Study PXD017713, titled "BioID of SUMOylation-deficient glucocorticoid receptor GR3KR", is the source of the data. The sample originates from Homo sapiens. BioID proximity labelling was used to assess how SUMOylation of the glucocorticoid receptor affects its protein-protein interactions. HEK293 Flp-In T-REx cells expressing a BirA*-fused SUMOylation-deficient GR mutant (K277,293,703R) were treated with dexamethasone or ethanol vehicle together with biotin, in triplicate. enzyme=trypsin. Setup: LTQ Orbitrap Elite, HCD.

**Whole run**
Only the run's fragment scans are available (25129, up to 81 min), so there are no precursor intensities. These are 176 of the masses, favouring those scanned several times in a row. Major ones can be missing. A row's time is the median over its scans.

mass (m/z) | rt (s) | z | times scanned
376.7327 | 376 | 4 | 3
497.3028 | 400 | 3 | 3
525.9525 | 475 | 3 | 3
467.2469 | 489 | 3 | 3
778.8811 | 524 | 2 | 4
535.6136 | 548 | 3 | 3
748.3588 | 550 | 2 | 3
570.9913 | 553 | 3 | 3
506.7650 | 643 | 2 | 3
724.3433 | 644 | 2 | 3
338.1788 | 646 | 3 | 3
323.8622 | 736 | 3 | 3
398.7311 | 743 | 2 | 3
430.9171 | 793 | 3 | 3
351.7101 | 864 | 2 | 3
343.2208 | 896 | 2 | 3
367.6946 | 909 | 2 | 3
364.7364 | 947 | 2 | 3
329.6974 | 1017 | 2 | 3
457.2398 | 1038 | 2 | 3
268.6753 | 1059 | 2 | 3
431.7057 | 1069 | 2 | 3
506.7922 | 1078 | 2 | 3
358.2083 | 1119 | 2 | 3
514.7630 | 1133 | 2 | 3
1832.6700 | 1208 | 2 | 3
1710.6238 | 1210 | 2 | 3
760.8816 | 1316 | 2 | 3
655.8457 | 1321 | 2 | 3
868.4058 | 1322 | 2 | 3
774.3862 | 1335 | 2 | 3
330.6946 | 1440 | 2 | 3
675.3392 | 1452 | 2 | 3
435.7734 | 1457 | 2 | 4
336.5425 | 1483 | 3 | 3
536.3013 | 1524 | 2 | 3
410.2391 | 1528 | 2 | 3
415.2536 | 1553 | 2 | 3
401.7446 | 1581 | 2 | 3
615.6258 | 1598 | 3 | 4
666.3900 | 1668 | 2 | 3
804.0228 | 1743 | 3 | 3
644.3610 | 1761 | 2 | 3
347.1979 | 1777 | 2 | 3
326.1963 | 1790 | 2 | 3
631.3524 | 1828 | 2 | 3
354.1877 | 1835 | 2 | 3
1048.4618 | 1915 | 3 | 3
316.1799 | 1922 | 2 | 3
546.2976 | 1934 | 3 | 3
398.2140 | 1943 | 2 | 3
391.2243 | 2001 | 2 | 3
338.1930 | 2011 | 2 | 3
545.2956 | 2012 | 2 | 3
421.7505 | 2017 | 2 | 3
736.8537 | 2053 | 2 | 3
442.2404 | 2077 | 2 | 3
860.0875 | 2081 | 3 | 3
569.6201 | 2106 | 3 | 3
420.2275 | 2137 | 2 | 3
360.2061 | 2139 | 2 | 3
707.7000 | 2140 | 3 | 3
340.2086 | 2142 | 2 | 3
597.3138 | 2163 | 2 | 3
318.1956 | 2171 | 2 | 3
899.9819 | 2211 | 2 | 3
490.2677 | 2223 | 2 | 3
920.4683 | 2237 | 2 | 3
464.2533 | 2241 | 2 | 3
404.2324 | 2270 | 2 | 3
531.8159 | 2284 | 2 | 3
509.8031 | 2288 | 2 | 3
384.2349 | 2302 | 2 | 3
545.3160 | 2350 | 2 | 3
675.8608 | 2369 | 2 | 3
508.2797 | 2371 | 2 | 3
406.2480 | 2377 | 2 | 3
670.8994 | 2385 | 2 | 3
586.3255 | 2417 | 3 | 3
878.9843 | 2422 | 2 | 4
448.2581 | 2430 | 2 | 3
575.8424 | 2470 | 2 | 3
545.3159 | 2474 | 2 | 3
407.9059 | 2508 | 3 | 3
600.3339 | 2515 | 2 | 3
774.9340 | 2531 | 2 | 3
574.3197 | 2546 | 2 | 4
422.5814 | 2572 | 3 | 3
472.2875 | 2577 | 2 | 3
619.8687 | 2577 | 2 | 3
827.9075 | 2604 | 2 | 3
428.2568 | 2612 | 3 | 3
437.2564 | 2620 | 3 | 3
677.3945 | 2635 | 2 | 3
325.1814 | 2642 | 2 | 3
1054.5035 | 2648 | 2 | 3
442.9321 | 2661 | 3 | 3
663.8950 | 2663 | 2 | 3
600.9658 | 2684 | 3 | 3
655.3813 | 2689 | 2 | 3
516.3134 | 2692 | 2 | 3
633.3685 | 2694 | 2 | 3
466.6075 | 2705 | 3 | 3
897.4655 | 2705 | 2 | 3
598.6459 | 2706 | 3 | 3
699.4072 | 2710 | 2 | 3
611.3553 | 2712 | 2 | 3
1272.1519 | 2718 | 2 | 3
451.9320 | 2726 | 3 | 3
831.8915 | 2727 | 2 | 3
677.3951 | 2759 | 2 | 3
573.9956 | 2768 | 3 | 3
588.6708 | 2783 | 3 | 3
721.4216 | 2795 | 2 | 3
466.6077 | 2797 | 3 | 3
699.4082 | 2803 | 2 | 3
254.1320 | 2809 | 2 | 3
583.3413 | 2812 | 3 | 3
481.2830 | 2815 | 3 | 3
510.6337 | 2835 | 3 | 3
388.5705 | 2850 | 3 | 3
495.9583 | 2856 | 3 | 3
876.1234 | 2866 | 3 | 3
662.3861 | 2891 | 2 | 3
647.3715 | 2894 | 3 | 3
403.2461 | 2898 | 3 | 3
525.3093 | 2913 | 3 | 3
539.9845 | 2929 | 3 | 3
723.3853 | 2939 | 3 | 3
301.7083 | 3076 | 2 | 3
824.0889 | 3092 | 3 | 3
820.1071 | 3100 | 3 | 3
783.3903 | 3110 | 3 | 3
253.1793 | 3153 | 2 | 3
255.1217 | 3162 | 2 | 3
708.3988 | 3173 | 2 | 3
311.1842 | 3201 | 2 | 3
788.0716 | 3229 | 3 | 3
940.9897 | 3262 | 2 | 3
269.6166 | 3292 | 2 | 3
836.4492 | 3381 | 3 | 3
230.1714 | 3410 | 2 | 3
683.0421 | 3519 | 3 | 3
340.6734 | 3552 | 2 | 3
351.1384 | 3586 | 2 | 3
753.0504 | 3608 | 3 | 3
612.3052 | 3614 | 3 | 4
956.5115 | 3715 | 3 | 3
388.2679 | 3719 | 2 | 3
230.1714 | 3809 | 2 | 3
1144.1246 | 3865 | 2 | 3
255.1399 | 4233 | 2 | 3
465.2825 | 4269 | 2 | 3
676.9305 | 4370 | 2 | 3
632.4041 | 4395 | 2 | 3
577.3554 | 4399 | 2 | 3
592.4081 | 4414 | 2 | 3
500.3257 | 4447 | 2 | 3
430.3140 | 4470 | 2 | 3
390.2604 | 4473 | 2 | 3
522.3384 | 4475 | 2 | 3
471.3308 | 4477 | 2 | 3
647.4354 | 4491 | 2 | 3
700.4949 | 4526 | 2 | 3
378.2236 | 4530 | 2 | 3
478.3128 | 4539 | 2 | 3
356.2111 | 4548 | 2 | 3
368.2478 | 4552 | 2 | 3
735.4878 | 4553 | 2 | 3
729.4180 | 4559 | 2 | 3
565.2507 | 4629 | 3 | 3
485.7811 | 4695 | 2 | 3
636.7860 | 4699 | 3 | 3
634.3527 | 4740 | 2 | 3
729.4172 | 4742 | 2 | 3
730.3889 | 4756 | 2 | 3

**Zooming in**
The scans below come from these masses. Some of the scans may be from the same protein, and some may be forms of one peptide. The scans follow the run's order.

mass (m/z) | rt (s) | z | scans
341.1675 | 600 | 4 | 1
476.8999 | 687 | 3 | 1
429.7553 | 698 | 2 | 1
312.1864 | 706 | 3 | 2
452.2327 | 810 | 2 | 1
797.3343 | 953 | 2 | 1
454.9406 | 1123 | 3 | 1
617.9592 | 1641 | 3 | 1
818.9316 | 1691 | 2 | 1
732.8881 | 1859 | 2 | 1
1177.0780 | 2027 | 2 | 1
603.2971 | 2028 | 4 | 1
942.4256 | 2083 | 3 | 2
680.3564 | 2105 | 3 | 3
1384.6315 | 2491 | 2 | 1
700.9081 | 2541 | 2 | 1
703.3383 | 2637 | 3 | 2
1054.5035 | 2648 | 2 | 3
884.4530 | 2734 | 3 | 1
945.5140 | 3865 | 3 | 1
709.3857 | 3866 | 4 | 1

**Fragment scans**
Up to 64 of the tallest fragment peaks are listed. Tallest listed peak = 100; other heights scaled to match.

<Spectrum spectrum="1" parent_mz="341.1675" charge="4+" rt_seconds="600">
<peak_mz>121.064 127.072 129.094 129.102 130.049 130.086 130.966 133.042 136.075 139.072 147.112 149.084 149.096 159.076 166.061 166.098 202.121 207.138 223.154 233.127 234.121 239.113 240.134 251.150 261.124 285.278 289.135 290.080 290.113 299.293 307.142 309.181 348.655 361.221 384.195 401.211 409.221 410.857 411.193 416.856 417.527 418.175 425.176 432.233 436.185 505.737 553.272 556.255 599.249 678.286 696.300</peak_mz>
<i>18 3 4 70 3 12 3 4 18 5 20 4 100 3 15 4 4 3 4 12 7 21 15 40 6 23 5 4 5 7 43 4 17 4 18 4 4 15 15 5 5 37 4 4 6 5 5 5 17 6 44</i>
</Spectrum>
Peptide call: IHTGEKPYEC[Carbamidomethyl]K, uncertain, 50%; or LHTGEKPYEC[Carbamidomethyl]K, uncertain, 50%
Ion assignments (best match): y1-H2O (129.102); y5 (696.300); y2 (307.142); b2 (251.150); y3-H2O (418.175); int. HT (239.113); y1 (147.112); imm. Y (136.075); y5^2 (348.655); y4 (599.249); y1-NH3 (130.086); int. PY-CO (233.127); y5-H2O (678.286); y3 (436.185); int. PY (261.124); y2-NH3 (290.113); y8^2 (505.737); y10^3 (416.856); y2-H2O (289.135); y9^2 (556.255); int. HTGE (425.176); b4 (409.221); imm. C(cam) (133.042); int. EC[Carbamidomethyl] (290.080); a2 (223.154); int. TG (159.076)

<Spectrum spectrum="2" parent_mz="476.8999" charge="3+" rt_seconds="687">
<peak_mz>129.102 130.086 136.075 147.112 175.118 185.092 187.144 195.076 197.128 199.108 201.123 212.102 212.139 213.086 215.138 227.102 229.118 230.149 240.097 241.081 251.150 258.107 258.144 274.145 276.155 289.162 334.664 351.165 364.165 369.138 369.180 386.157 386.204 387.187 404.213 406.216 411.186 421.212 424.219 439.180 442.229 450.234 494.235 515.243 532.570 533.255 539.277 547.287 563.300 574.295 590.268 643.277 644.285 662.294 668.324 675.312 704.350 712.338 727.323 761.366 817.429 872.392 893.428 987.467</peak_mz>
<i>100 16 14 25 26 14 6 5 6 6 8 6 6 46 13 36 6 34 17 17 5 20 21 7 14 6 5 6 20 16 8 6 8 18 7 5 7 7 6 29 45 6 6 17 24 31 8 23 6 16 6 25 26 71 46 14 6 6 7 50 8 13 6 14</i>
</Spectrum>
Peptide call: TKPDPEVEEQEK, secure, 99%
Ion assignments: y1-H2O (129.102); y5 (662.294); y6 (761.366); b6 (668.324); int. PD (213.086); b4 (442.229); int. PE (227.102); b2 (230.149); y4 (533.255); int. PDPE (439.180); y5-H2O (644.285); y1 (147.112); y2-H2O (258.144); int. EQ (258.107); y3-NH3 (387.187); y4-H2O (515.243); int. EQ-H2O (240.097); y1-NH3 (130.086); int. PD-CO (185.092); y8 (987.467); y2 (276.155); y7-H2O (872.392); y3-H2O (386.204); int. EV-CO (201.123); b5 (539.277); y3 (404.213); b4-H2O (424.219); y8^2 (494.235); int. PE-CO (199.108); b2-H2O (212.139); int. EV (229.118); b6^2 (334.664)

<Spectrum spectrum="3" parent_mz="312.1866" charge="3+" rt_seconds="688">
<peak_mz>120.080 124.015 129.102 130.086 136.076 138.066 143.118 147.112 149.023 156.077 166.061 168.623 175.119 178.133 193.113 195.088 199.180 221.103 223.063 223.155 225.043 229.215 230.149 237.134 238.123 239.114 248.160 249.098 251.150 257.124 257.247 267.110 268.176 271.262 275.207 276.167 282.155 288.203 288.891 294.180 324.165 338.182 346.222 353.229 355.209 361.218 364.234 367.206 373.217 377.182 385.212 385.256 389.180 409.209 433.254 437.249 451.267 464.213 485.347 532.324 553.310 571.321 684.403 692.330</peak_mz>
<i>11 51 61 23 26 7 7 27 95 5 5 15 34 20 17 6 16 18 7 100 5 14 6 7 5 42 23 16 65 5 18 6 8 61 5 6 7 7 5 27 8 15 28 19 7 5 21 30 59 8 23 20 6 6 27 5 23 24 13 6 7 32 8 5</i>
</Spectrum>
Peptide call: HILSVHTK, uncertain, 50%; or HIISVHTK, uncertain, 50%
Ion assignments (best match): a2 (223.155); b2 (251.150); y1-H2O (129.102); y5 (571.321); y3-H2O (367.206); b3-H2O (346.222); y1 (147.112); b4-H2O (433.254); b4 (451.267); y2 (248.160); y1-NH3 (130.086); b3 (364.234); y3^2 (193.113); int. VHT (338.182); int. SVH (324.165); y6 (684.403); y5-H2O (553.310); b5-H2O (532.324); y2-H2O (230.149); int. LSVH (437.249)

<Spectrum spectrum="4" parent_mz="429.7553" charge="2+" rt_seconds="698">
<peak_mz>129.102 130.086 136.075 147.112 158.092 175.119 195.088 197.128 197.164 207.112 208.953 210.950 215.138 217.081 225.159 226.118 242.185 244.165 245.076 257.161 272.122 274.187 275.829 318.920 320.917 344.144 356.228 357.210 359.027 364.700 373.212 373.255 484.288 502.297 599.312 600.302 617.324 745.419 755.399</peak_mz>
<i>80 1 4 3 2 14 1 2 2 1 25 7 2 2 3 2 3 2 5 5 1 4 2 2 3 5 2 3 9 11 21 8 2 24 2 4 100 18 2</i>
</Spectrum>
Peptide call: LKDEVVR, probable, 90%; or KINQDIK, outside chance, 5%
Ion assignments (best match): y5 (617.324); y4 (502.297); y6^2 (373.212); y6 (745.419); y1 (175.119); y6-NH3^2 (364.700); y3 (373.255); y2-NH3 (257.161); int. DEV (344.144); int. DE (245.076); y5-NH3 (600.302); y2 (274.187); b2 (242.185); b2-NH3 (225.159); b3 (357.210); y1-NH3 (158.092); y5-H2O (599.312); y4-H2O (484.288); int. DE-CO (217.081); y3-NH3 (356.228)

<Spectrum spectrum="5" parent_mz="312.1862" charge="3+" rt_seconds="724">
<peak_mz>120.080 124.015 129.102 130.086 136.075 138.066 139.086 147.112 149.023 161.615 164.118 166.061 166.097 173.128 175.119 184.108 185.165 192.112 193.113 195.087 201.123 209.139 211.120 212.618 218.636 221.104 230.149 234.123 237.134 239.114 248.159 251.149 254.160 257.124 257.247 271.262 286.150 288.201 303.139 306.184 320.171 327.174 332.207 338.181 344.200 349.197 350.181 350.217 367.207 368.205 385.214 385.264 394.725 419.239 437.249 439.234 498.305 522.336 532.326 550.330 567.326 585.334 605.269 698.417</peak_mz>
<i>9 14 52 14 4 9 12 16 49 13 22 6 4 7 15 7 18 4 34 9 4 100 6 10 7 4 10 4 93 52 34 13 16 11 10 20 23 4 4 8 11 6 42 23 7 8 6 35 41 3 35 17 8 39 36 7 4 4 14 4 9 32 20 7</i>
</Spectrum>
Peptide call: HVISIHTK, secure, 99%
Ion assignments: a2 (209.139); b2 (237.134); y1-H2O (129.102); int. HT (239.114); b3-H2O (332.207); y3-H2O (367.207); b4-H2O (419.239); b4 (437.249); b3 (350.217); y3 (385.214); y3^2 (193.113); y2 (248.159); y5 (585.334); int. SIH (338.181); y1 (147.112); b5-H2O (532.326); y1-NH3 (130.086); int. IH (251.149); int. SIH-H2O (320.171); y2-H2O (230.149); y5-H2O (567.326); precursor-H2O^3 (306.184); b7^2 (394.725); y6 (698.417); b6^2 (344.200); int. IS-CO (173.128); y3-H2O^2 (184.108); int. HT-CO (211.120); y4 (498.305); a5 (522.336); int. IS (201.123); int. HT-H2O (221.104); b5 (550.330)

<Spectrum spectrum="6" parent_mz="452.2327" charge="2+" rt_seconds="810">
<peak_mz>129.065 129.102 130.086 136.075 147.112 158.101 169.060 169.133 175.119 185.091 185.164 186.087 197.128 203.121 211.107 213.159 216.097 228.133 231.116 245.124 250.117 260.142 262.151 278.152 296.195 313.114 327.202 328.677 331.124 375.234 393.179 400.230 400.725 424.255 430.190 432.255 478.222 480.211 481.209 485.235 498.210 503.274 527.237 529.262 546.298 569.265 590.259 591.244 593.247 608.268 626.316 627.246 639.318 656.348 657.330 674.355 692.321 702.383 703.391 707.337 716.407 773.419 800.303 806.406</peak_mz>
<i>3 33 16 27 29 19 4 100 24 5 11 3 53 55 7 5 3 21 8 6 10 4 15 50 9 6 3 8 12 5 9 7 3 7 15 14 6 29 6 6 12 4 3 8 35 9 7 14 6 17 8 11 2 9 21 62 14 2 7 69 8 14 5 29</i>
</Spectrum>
Peptide call: PVVQSDMK, secure, 99%
Ion assignments: a2 (169.133); y6 (707.337); b2 (197.128); y2 (278.152); y1-H2O (129.102); y1 (147.112); y7 (806.406); y4 (480.211); int. VQ (228.133); y5 (608.268); y1-NH3 (130.086); int. VQSD (430.190); y5-NH3 (591.244); int. QSD (331.124); b3 (296.195); y3 (393.179); b6 (626.316); b4 (424.255); y5-H2O (590.259); int. QSD-H2O (313.114); y2-H2O (260.142); int. VVQ (327.202); int. QS (216.097)

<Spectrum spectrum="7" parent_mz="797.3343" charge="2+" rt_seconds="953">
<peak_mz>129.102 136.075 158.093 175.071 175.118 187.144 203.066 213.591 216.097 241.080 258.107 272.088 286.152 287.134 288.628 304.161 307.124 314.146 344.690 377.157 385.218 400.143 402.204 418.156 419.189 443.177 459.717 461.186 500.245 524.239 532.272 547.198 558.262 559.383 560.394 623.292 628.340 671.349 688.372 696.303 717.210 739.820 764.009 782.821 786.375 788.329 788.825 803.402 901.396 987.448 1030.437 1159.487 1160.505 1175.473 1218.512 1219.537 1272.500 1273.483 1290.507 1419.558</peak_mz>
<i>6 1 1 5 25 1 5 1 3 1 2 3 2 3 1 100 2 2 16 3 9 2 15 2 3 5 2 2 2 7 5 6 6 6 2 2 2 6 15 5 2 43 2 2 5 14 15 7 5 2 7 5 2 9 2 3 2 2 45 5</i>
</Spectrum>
Peptide call: DSSQEEDDIRDER, secure, 98%
Ion assignments: y2 (304.161); b11 (1290.507); y12^2 (739.820); y1 (175.118); precursor-NH3^2 (788.825); y5 (688.372); y6^2 (402.204); precursor-H2O^2 (788.329); int. DIR (385.218); b10 (1175.473); y8^2 (524.239); y8-NH3 (1030.437); y6 (803.402); y5-NH3 (671.349); y4-NH3 (558.262); b5 (547.198); b12 (1419.558); y9-NH3 (1159.487); y7-NH3 (901.396); b2 (203.066); a2 (175.071); y6-NH3 (786.375); y11^2 (696.303); y3 (419.189); b3-H2O (272.088); y2-NH3 (287.134); int. SQ (216.097); b11-NH3 (1273.483); b11-H2O (1272.500); y7^2 (459.717); y2-H2O (286.152); int. DDIR (500.245); b4 (418.156); int. QE (258.107); b4-H2O (400.143); y1-NH3 (158.093)

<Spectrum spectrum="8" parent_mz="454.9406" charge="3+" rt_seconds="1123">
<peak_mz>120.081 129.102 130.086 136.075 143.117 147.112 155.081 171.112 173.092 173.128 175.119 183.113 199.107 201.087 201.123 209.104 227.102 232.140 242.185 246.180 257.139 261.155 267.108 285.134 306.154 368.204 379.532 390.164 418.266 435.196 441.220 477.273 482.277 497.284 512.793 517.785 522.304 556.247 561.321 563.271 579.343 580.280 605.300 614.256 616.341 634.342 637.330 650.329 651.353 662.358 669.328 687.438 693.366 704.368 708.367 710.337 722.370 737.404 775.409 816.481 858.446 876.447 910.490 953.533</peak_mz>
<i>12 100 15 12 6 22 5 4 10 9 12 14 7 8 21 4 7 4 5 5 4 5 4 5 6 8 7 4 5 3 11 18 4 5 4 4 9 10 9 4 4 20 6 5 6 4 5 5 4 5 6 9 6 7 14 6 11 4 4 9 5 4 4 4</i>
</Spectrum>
Peptide call: LKPAHEGLVATVK, secure, 99%
Ion assignments: y1-H2O (129.102); y1 (147.112); y4-NH3^2 (201.123); y9^2 (477.273); y1-NH3 (130.086); y11^2 (561.321); y8 (816.481); y7 (687.438); int. PAHEGL (605.300); int. PAH (306.154); y2 (246.180); y4 (418.266); b2 (242.185); y10^2 (512.793); y9 (953.533); int. PAHE (435.196)

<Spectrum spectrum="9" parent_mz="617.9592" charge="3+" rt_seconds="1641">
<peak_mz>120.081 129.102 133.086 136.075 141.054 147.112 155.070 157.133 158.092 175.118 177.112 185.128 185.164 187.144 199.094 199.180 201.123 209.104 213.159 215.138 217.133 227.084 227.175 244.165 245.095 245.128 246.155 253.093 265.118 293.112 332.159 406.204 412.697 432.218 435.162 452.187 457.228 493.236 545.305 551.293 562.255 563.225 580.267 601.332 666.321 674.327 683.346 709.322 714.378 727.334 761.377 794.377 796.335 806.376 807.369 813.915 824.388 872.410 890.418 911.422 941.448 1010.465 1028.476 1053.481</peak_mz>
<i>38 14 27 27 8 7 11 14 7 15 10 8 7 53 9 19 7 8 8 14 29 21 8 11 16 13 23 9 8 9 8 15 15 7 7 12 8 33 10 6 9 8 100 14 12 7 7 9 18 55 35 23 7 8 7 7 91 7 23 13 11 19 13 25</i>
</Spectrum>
Peptide call: TLQAHDQFSPFSSSSGR, secure, 99%
Ion assignments: y6 (580.267); y8 (824.388); y7 (727.334); a2 (187.144); imm. F (120.081); y5 (493.236); int. PF-CO (217.133); b7 (794.377); b9-H2O (1010.465); y1 (175.118); y4 (406.204); y8^2 (412.697); b2 (215.138); b9 (1028.476); int. PF (245.128); y9 (911.422); b6 (666.321); int. QAHD (452.187); b8 (941.448); y7-H2O (709.322); y6-H2O (562.255); int. HD (253.093); y8-H2O (806.376); int. FSP (332.159); int. AH (209.104); y8-NH3 (807.369); y1-NH3 (158.092); b5 (551.293)

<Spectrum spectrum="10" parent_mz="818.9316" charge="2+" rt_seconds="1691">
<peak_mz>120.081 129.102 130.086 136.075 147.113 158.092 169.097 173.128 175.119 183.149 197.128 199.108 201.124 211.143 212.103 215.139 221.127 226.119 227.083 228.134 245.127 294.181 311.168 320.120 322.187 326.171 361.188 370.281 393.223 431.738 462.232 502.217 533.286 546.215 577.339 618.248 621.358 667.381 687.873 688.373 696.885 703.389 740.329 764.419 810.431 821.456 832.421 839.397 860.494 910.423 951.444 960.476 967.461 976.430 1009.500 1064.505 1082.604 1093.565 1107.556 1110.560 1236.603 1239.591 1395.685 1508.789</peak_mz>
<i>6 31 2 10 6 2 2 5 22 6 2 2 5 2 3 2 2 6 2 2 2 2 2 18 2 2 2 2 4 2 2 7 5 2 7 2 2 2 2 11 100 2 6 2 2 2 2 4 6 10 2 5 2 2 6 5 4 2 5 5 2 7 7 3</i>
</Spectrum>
Peptide call: KLGVQ[Deamidated]TVAVYSEADR, secure, 99%
Ion assignments: y1 (175.119); y8 (910.423); imm. Y (136.075); y13 (1395.685); y11 (1239.591); y6 (740.329); y9 (1009.500); y10 (1110.560); y7 (839.397); y14 (1508.789); y1-NH3 (158.092); precursor-NH3^2 (810.431); y3 (361.188)

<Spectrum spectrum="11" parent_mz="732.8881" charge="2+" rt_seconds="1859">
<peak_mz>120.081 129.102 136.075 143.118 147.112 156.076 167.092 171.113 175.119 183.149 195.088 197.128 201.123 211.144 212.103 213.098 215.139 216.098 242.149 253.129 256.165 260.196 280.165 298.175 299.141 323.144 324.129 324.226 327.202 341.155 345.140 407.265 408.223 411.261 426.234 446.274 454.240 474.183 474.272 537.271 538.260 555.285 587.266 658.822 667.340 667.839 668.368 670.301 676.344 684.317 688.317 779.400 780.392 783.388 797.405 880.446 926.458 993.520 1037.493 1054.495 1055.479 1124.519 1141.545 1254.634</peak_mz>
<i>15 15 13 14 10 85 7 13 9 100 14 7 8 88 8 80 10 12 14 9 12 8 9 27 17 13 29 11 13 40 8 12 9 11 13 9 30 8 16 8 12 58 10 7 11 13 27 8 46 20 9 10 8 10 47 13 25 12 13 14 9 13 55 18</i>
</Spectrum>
Peptide call: IPLSQEEITLQGH, secure, 99%
Ion assignments: a2 (183.149); b2 (211.144); y1 (156.076); y2 (213.098); y5 (555.285); y10 (1141.545); b7 (797.405); y12^2 (676.344); y3 (341.155); y4 (454.240); y3-NH3 (324.129); b6 (668.368); int. PLS (298.175); y8 (926.458); int. PLSQEE (684.317); y11 (1254.634); int. LQ (242.149); y2-H2O (195.088); y12-NH3^2 (667.839); y10-NH3 (1124.519); int. PLSQ (426.234); y9-NH3 (1037.493); y3-H2O (323.144); int. SQ (216.098); b9-H2O (993.520); y5-NH3 (538.260); b3 (324.226); b4 (411.261); y12-H2O^2 (667.340); int. IT (215.139); b7-H2O (779.400); int. PLS-H2O (280.165); int. SQE (345.140); int. SQEE (474.183); y5-H2O (537.271); int. LS (201.123); int. IT-H2O (197.128)

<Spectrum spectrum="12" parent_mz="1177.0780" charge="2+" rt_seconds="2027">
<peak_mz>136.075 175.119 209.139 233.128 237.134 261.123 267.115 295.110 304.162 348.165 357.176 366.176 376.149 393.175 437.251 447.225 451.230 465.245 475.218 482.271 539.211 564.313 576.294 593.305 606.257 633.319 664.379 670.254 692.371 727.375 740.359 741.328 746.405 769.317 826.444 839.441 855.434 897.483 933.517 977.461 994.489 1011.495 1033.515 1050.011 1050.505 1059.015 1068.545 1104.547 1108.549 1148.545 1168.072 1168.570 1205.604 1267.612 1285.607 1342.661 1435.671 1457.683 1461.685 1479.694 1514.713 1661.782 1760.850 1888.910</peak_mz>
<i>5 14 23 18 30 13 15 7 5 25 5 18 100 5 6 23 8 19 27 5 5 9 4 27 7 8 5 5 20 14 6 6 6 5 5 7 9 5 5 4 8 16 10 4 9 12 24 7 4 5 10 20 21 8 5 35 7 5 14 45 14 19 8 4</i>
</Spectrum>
Peptide call: HVEVQVFGDHHGNAVYLFER, secure, 99%
Ion assignments: y11 (1342.661); b2 (237.134); b5 (593.305); b3-H2O (348.165); y9 (1068.545); a2 (209.139); y10 (1205.604); precursor-NH3^2 (1168.570); b6 (692.371); y14 (1661.782); b4 (465.245); b3 (366.176); b9 (1011.495); y1 (175.119); y13 (1514.713); y5 (727.375); y18^2 (1059.015); precursor-H2O^2 (1168.072); y18-NH3^2 (1050.505); y4 (564.313); y3 (451.230); y15 (1760.850); y17^2 (994.489); b7 (839.441); a4 (437.251); b10 (1148.545); y7 (897.483); a6 (664.379); y2 (304.162); imm. Y (136.075); b11 (1285.607); y12 (1457.683); y6 (826.444); int. EVQ (357.176); y16 (1888.910); y19^2 (1108.549); y18-H2O^2 (1050.011)

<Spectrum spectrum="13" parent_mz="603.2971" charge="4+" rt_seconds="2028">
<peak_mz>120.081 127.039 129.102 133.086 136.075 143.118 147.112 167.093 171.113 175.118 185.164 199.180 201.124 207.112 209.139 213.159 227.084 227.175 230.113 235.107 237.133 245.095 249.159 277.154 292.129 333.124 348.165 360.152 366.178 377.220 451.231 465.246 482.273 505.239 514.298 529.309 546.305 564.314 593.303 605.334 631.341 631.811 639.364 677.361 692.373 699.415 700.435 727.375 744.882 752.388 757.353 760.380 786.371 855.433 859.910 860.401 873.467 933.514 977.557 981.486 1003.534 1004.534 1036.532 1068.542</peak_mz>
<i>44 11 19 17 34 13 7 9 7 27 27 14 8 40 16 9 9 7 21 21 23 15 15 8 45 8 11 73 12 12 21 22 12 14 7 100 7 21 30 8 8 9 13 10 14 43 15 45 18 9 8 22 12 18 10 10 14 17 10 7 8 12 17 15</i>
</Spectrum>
Against scan 12, the neutral mass is about 57.02 Da heavier. The peaks in common include scan 12's b4, b5, b6, y1, y3, y4, y5 and y9.
Peptide call: HVEVQVFGDHH[Carbamidomethyl]GNAVYLFER, uncertain, 60%; or HVEVQVFGDH[Carbamidomethyl]HGNAVYLFER, outside chance, 10%
Ion assignments (best match): y5 (727.375); imm. F (120.081); imm. Y (136.075); b5 (593.303); y1 (175.118); b2 (237.133); b4 (465.246); y3 (451.231); y4 (564.314); a2 (209.139); y9 (1068.542); b13^3 (505.239); b6 (692.373); b3 (366.178); y13^2 (786.371); b3-H2O (348.165); y14^2 (859.910); y10^2 (631.811); b13^2 (757.353); y4-H2O (546.305)

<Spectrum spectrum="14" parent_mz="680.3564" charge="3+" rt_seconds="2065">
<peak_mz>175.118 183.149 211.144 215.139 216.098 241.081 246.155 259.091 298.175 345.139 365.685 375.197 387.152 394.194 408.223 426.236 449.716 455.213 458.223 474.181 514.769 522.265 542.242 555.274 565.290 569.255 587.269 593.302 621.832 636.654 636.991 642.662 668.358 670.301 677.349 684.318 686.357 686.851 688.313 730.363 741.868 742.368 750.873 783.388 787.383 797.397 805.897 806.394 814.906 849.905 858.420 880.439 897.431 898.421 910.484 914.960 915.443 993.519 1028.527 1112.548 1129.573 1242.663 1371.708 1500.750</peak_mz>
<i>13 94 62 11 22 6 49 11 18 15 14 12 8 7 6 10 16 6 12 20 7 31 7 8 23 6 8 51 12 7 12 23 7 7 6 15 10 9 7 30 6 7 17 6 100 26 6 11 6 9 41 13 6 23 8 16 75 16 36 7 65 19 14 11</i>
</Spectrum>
Against scan 11, this peptide measures about 574.29 Da heavier. The peaks in common include that scan's b2, b6 and b7. Shifted by that mass: scan 11's y1 to 730.363 (y6 here), y2 to 787.383 (y7 here), y3 to 915.443 (y8 here), y4 to 1028.527 (y9 here), y5 to 1129.573 (y10 here).
Peptide call: IPLSQEEITLQGHAFEAR, secure, 99%
Ion assignments: y7 (787.383); a2 (183.149); y8 (915.443); y10 (1129.573); b2 (211.144); y5 (593.302); y2 (246.155); y15^2 (858.420); y9 (1028.527); y4 (522.265); y6 (730.363); b7 (797.397); y17^3 (642.662); y10^2 (565.290); y8-NH3 (898.421); int. SQ (216.098); int. SQEE (474.181); y11 (1242.663); int. PLS (298.175); y13^2 (750.873); y8-NH3^2 (449.716); y16^2 (914.960); b9-H2O (993.519); int. SQE (345.139); int. PLSQEE (684.318); y6^2 (365.685); y12 (1371.708); y1 (175.118); y3 (375.197); y8^2 (458.223); y11^2 (621.832); y13 (1500.750); y14-NH3^2 (806.394); int. EE (259.091); int. IT (215.139); int. PLSQ (426.236); y12^2 (686.357); y15-NH3^2 (849.905); int. QEE (387.152); int. PLSQE (555.274); b8 (910.484); y9^2 (514.769); y13-NH3^2 (742.368); y7^2 (394.194); b6 (668.358); y10-NH3 (1112.548); y8-H2O (897.431); y13-H2O^2 (741.868); y14-H2O^2 (805.897); y14^2 (814.906); y12-H2O^2 (677.349); int. EE-H2O (241.081)

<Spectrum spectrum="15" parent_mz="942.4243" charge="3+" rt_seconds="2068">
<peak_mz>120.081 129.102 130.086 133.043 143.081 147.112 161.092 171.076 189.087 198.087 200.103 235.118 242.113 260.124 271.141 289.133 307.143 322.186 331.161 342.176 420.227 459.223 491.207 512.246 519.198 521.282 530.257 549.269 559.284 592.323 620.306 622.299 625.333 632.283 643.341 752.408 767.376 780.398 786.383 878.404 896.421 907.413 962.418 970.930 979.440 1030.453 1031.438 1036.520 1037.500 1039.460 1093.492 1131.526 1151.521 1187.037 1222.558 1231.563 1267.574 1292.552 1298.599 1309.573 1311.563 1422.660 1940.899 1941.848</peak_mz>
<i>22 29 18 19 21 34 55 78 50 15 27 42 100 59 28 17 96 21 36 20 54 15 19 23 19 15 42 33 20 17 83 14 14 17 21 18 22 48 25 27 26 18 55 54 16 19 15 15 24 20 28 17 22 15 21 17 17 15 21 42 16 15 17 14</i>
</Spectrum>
Peptide call: no reliable match

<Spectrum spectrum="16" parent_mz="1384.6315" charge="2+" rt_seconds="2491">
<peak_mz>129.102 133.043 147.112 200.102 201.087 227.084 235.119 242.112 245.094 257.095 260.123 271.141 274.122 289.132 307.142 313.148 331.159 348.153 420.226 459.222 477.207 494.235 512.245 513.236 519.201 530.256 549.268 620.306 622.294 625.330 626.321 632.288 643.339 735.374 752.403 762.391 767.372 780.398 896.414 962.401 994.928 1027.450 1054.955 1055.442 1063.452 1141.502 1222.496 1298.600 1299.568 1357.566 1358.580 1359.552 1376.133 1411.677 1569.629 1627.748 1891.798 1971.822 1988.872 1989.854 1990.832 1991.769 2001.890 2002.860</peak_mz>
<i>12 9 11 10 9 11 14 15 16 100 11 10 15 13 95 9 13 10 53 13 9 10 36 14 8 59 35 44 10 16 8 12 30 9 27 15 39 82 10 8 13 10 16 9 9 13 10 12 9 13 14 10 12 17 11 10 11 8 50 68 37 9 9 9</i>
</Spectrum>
Peptide call: TSAAQAIHPGC[Carbamidomethyl]GFLSENMEFAELC[Carbamidomethyl]K, secure, 99%
Ion assignments: y2 (307.142); b8 (780.398); b6 (530.256); y3 (420.226); y5 (620.306); y6 (767.372); b6-H2O (512.245); y4 (549.268); b7 (643.339); a8 (752.403); b14 (1411.677); b7-H2O (625.330); int. LC[Carbamidomethyl] (274.122); b3-H2O (242.112); b8-H2O (762.391); int. HP (235.119); y11 isotope (1358.580); y9 (1141.502); b4 (331.159); y17^2 (994.928); b5 (459.222); y11 (1357.566); y2-H2O (289.132); b13 (1298.600); y1-H2O (129.102); int. PGC[Carbamidomethyl]GFL (632.288); y16 (1891.798); b3 (260.123); y1 (147.112); y8 (1027.450); y7 (896.414); int. EFA (348.153); int. AQ (200.102); int. AAQ (271.141); b16 (1627.748); b19 (2001.890); y18^2 (1063.452); b4-H2O (313.148); imm. C(cam) (133.043); int. AE (201.087); y17-NH3 (1971.822); int. PGC[Carbamidomethyl]GF (519.201)

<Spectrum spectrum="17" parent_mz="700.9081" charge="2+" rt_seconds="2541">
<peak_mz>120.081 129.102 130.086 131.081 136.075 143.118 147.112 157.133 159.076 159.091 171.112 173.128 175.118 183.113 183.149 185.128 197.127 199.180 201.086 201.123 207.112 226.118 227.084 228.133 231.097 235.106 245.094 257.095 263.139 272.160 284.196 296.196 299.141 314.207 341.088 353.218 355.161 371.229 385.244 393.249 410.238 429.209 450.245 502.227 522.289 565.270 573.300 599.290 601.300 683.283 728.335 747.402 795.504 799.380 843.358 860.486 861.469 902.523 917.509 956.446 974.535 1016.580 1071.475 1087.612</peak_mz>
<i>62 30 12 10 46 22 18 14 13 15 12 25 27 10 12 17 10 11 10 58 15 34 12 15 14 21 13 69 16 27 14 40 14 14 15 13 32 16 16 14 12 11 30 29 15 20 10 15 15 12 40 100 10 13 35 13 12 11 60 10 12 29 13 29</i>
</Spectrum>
Peptide call: ISIAVGLPQEFVK, secure, 99%
Ion assignments: y6 (747.402); imm. F (120.081); y8 (917.509); b2 (201.123); b3-H2O (296.196); int. PQE (355.161); y1-H2O (129.102); y9 (1016.580); y10 (1087.612); int. PQEF (502.227); int. SIA (272.160); a2 (173.128); y1 (147.112); int. SIAV (371.229); b4 (385.244); y4 (522.289); int. PQEFV (601.300); int. AVG (228.133); b3 (314.207); int. IAV (284.196); y3 (393.249); y7 (860.486); y1-NH3 (130.086); b2-H2O (183.113)

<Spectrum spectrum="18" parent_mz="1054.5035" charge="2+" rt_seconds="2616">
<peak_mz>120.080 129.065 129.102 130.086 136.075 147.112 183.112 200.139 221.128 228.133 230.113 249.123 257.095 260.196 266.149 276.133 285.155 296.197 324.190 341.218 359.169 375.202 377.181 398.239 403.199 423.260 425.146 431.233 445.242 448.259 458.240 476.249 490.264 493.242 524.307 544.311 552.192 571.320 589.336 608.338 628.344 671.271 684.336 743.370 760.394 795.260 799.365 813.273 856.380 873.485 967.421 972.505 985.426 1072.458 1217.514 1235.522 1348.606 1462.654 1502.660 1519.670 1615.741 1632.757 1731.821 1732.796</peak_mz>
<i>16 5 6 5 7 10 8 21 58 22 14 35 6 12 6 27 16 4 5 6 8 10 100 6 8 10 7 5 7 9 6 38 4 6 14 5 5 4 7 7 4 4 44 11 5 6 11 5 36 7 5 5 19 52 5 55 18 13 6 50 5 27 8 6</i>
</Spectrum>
Peptide call: TFQVLGNLYSEGDC[Carbamidomethyl]TYLK, secure, 99%
Ion assignments: b3 (377.181); a2 (221.128); y10 (1235.522); y9 (1072.458); y13 (1519.670); y5 (684.336); b4 (476.249); y7 (856.380); b2 (249.123); y14 (1632.757); int. FQ (276.133); int. QV (228.133); int. QV-CO (200.139); y8 (985.426); y11 (1348.606); imm. F (120.080); int. LGN (285.155); y4 (524.307); y12 (1462.654); y2 (260.196); y6 (799.365); b7-NH3 (743.370); y3 (423.260); int. FQV (375.202); y1 (147.112); b3-H2O (359.169); y15 (1731.821); b8 (873.485); imm. Y (136.075); int. C[Carbamidomethyl]TY (425.146); b5 (589.336); int. QVLG (398.239); b4-H2O (458.240); int. QVL (341.218); y1-H2O (129.102); y1-NH3 (130.086); y8-H2O (967.421); b7 (760.394); y10-H2O (1217.514); b6-H2O (628.344); b5-H2O (571.320)

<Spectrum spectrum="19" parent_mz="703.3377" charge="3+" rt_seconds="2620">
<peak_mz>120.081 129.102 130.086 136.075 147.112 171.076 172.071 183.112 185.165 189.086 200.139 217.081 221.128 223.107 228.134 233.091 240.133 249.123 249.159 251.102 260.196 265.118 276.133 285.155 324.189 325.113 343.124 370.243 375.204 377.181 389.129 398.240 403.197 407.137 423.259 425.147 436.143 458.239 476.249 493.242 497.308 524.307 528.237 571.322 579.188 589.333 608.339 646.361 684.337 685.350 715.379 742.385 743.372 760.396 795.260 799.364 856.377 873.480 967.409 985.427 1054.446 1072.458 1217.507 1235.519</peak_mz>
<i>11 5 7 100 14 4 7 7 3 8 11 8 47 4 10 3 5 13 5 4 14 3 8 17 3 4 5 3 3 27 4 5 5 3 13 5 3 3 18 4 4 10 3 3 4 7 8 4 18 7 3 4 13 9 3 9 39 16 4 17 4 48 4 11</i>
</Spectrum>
Same neutral mass as scan 18, in a different charge state and at about the same time. Shared peaks include scan 18's y3, y4, y5, y6, y7, y8, y9 and y10.
Peptide call: TFQVLGNLYSEGDC[Carbamidomethyl]TYLK, secure, 99%
Ion assignments: imm. Y (136.075); y9 (1072.458); a2 (221.128); y7 (856.377); b3 (377.181); y5 (684.337); b4 (476.249); y8 (985.427); int. LGN (285.155); b8 (873.480); y1 (147.112); y2 (260.196); b2 (249.123); b7-NH3 (743.372); y3 (423.259); int. QV-CO (200.139); imm. F (120.081); y10 (1235.519); y4 (524.307); int. QV (228.134); b7 (760.396); y6 (799.364); int. FQ (276.133); int. SE-CO (189.086); int. SE (217.081); y1-NH3 (130.086); int. GN (172.071); b5 (589.333); y1-H2O (129.102); int. QVLG (398.240); int. C[Carbamidomethyl]TY (425.147); b7-H2O (742.385); y9-H2O (1054.446); y8-H2O (967.409); int. SEGD (389.129); int. YS (251.102); int. YS-CO (223.107); y10-H2O (1217.507); b5-H2O (571.322); int. C[Carbamidomethyl]TY-H2O (407.137); b4-H2O (458.239); int. FQV (375.204); int. YS-H2O (233.091); int. TY (265.118)

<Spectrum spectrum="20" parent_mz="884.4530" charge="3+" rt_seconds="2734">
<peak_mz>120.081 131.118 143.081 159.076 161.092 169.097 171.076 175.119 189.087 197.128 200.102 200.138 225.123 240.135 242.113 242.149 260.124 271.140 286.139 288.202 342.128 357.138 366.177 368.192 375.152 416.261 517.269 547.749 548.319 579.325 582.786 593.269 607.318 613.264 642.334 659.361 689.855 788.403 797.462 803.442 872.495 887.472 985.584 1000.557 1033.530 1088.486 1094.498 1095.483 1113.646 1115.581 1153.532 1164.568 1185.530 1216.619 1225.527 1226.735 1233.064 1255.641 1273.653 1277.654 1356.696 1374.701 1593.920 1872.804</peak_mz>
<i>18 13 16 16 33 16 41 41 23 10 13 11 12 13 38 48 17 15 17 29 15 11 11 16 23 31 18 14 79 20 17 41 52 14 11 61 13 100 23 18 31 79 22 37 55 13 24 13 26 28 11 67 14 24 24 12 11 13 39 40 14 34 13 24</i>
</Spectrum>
Peptide call: none found

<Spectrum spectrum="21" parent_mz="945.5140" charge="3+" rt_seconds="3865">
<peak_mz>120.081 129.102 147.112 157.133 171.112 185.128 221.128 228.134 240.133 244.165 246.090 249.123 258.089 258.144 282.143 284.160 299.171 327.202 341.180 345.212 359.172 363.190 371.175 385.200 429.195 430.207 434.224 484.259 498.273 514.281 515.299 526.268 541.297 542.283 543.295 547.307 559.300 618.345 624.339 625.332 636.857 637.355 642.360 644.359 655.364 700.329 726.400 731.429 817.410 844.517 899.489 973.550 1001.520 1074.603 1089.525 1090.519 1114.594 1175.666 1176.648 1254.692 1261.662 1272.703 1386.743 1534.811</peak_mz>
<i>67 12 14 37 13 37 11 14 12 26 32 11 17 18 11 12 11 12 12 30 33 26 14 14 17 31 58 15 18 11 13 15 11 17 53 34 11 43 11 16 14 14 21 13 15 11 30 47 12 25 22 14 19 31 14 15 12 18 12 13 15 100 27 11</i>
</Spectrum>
Peptide call: AIMNLVTGVTSLTFNPTTEILAIASEK, secure, 99%
Ion assignments: y12 (1272.703); imm. F (120.081); y4 (434.224); b5 (543.295); y7 (731.429); y6 (618.345); b2 (185.128); a2 (157.133); y5 (547.307); int. IMN (359.172); int. MN (246.090); b4 (430.207); y10 (1074.603); y13 (1386.743); y3 (363.190); y8 (844.517); b9 (899.489); b6 (642.360); y2-H2O (258.144); int. PTTEI (542.283); int. PTTE (429.195); b6-NH3 (625.332); int. PTTEIL (655.364); b5-NH3 (526.268); y12^2 isotope (637.355); int. NL (228.134); y9 (973.550); y1 (147.112); y12^2 (636.857); y12-H2O (1254.692); a5 (515.299); y1-H2O (129.102); int. NLV (327.202); int. TF (249.123); int. TF-CO (221.128)

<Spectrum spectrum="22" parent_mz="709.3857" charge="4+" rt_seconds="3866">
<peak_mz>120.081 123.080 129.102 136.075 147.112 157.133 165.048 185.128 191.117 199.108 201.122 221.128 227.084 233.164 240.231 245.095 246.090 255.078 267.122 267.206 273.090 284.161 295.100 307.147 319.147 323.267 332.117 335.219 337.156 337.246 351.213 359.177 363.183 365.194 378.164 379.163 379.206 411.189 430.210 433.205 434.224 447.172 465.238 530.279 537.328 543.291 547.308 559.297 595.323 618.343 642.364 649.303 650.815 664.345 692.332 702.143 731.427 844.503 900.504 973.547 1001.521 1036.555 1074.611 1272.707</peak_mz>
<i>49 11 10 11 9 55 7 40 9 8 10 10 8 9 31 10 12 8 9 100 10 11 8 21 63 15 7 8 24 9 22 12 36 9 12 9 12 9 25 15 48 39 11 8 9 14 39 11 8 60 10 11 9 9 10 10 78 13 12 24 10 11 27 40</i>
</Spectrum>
Same neutral mass as scan 21, in a different charge state and at about the same time. The peaks in common include that scan's y4, y5, y6, y7, y8, y9, y10 and y12.
Peptide call: AIMNLVTGVTSLTFNPTTEILAIASEK, secure, 99%
Ion assignments: y7 (731.427); y6 (618.343); a2 (157.133); imm. F (120.081); y4 (434.224); b2 (185.128); y12 (1272.707); y5 (547.308); y3 (363.183); y10 (1074.611); b4 (430.210); y9 (973.547); b5 (543.291); y8 (844.503); int. MN (246.090); y1-H2O (129.102); b6 (642.364); int. VT (201.122); y1 (147.112); int. PT (199.108); y5-NH3 (530.279)

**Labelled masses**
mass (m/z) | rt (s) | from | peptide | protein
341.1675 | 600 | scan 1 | IHTGEKPYEC[Carbamidomethyl]K (I or L uncertain) | ZNF121 (or a close relative)
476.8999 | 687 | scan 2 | TKPDPEVEEQEK | MED8
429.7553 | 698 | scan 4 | LKDEVVR | -
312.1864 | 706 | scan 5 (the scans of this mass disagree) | HVISIHTK | ZNF711 (or a close relative)
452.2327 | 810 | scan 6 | PVVQSDMK | HSPA1A
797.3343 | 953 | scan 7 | DSSQEEDDIRDER | ZNF711
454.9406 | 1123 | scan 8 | LKPAHEGLVATVK | NCOR2
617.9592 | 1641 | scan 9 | TLQAHDQFSPFSSSSGR | MCCC1
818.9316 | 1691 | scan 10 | KLGVQ[Deamidated]TVAVYSEADR | MCCC1
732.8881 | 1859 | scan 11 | IPLSQEEITLQGH | MCCC1
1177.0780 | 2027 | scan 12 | HVEVQVFGDHHGNAVYLFER | MCCC1
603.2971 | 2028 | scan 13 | HVEVQVFGDHH[Carbamidomethyl]GNAVYLFER (uncertain) | MCCC1, if the peptide is right
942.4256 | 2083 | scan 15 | no label | -
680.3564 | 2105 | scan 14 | IPLSQEEITLQGHAFEAR | MCCC1
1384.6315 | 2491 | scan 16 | TSAAQAIHPGC[Carbamidomethyl]GFLSENMEFAELC[Carbamidomethyl]K | MCCC1
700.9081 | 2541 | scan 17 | ISIAVGLPQEFVK | ZEB2
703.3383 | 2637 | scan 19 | TFQVLGNLYSEGDC[Carbamidomethyl]TYLK | MCCC1
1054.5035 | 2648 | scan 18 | TFQVLGNLYSEGDC[Carbamidomethyl]TYLK | MCCC1
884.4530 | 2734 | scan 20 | no label | -
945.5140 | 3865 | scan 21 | AIMNLVTGVTSLTFNPTTEILAIASEK | UTP18
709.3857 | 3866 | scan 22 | AIMNLVTGVTSLTFNPTTEILAIASEK | UTP18

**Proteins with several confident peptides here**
- Scans 3, 5 and 7: 3 peptides of Zinc finger protein 711 (ZNF711, Q9Y462). These scans cover residues 297-309, 608-615 and 722-729 of its 761 residues. 2 of the peptides could also come from a close relative.
- Scans 9, 10, 11, 12, 14, 16, 18 and 19: 7 peptides of Methylcrotonoyl-CoA carboxylase subunit alpha, mitochondrial (MCCC1, Q96RQ3). These scans cover residues 70-84, 119-143, 255-274, 368-385, 527-543 and 582-599 of its 725 residues. Scan 13 may belong here too.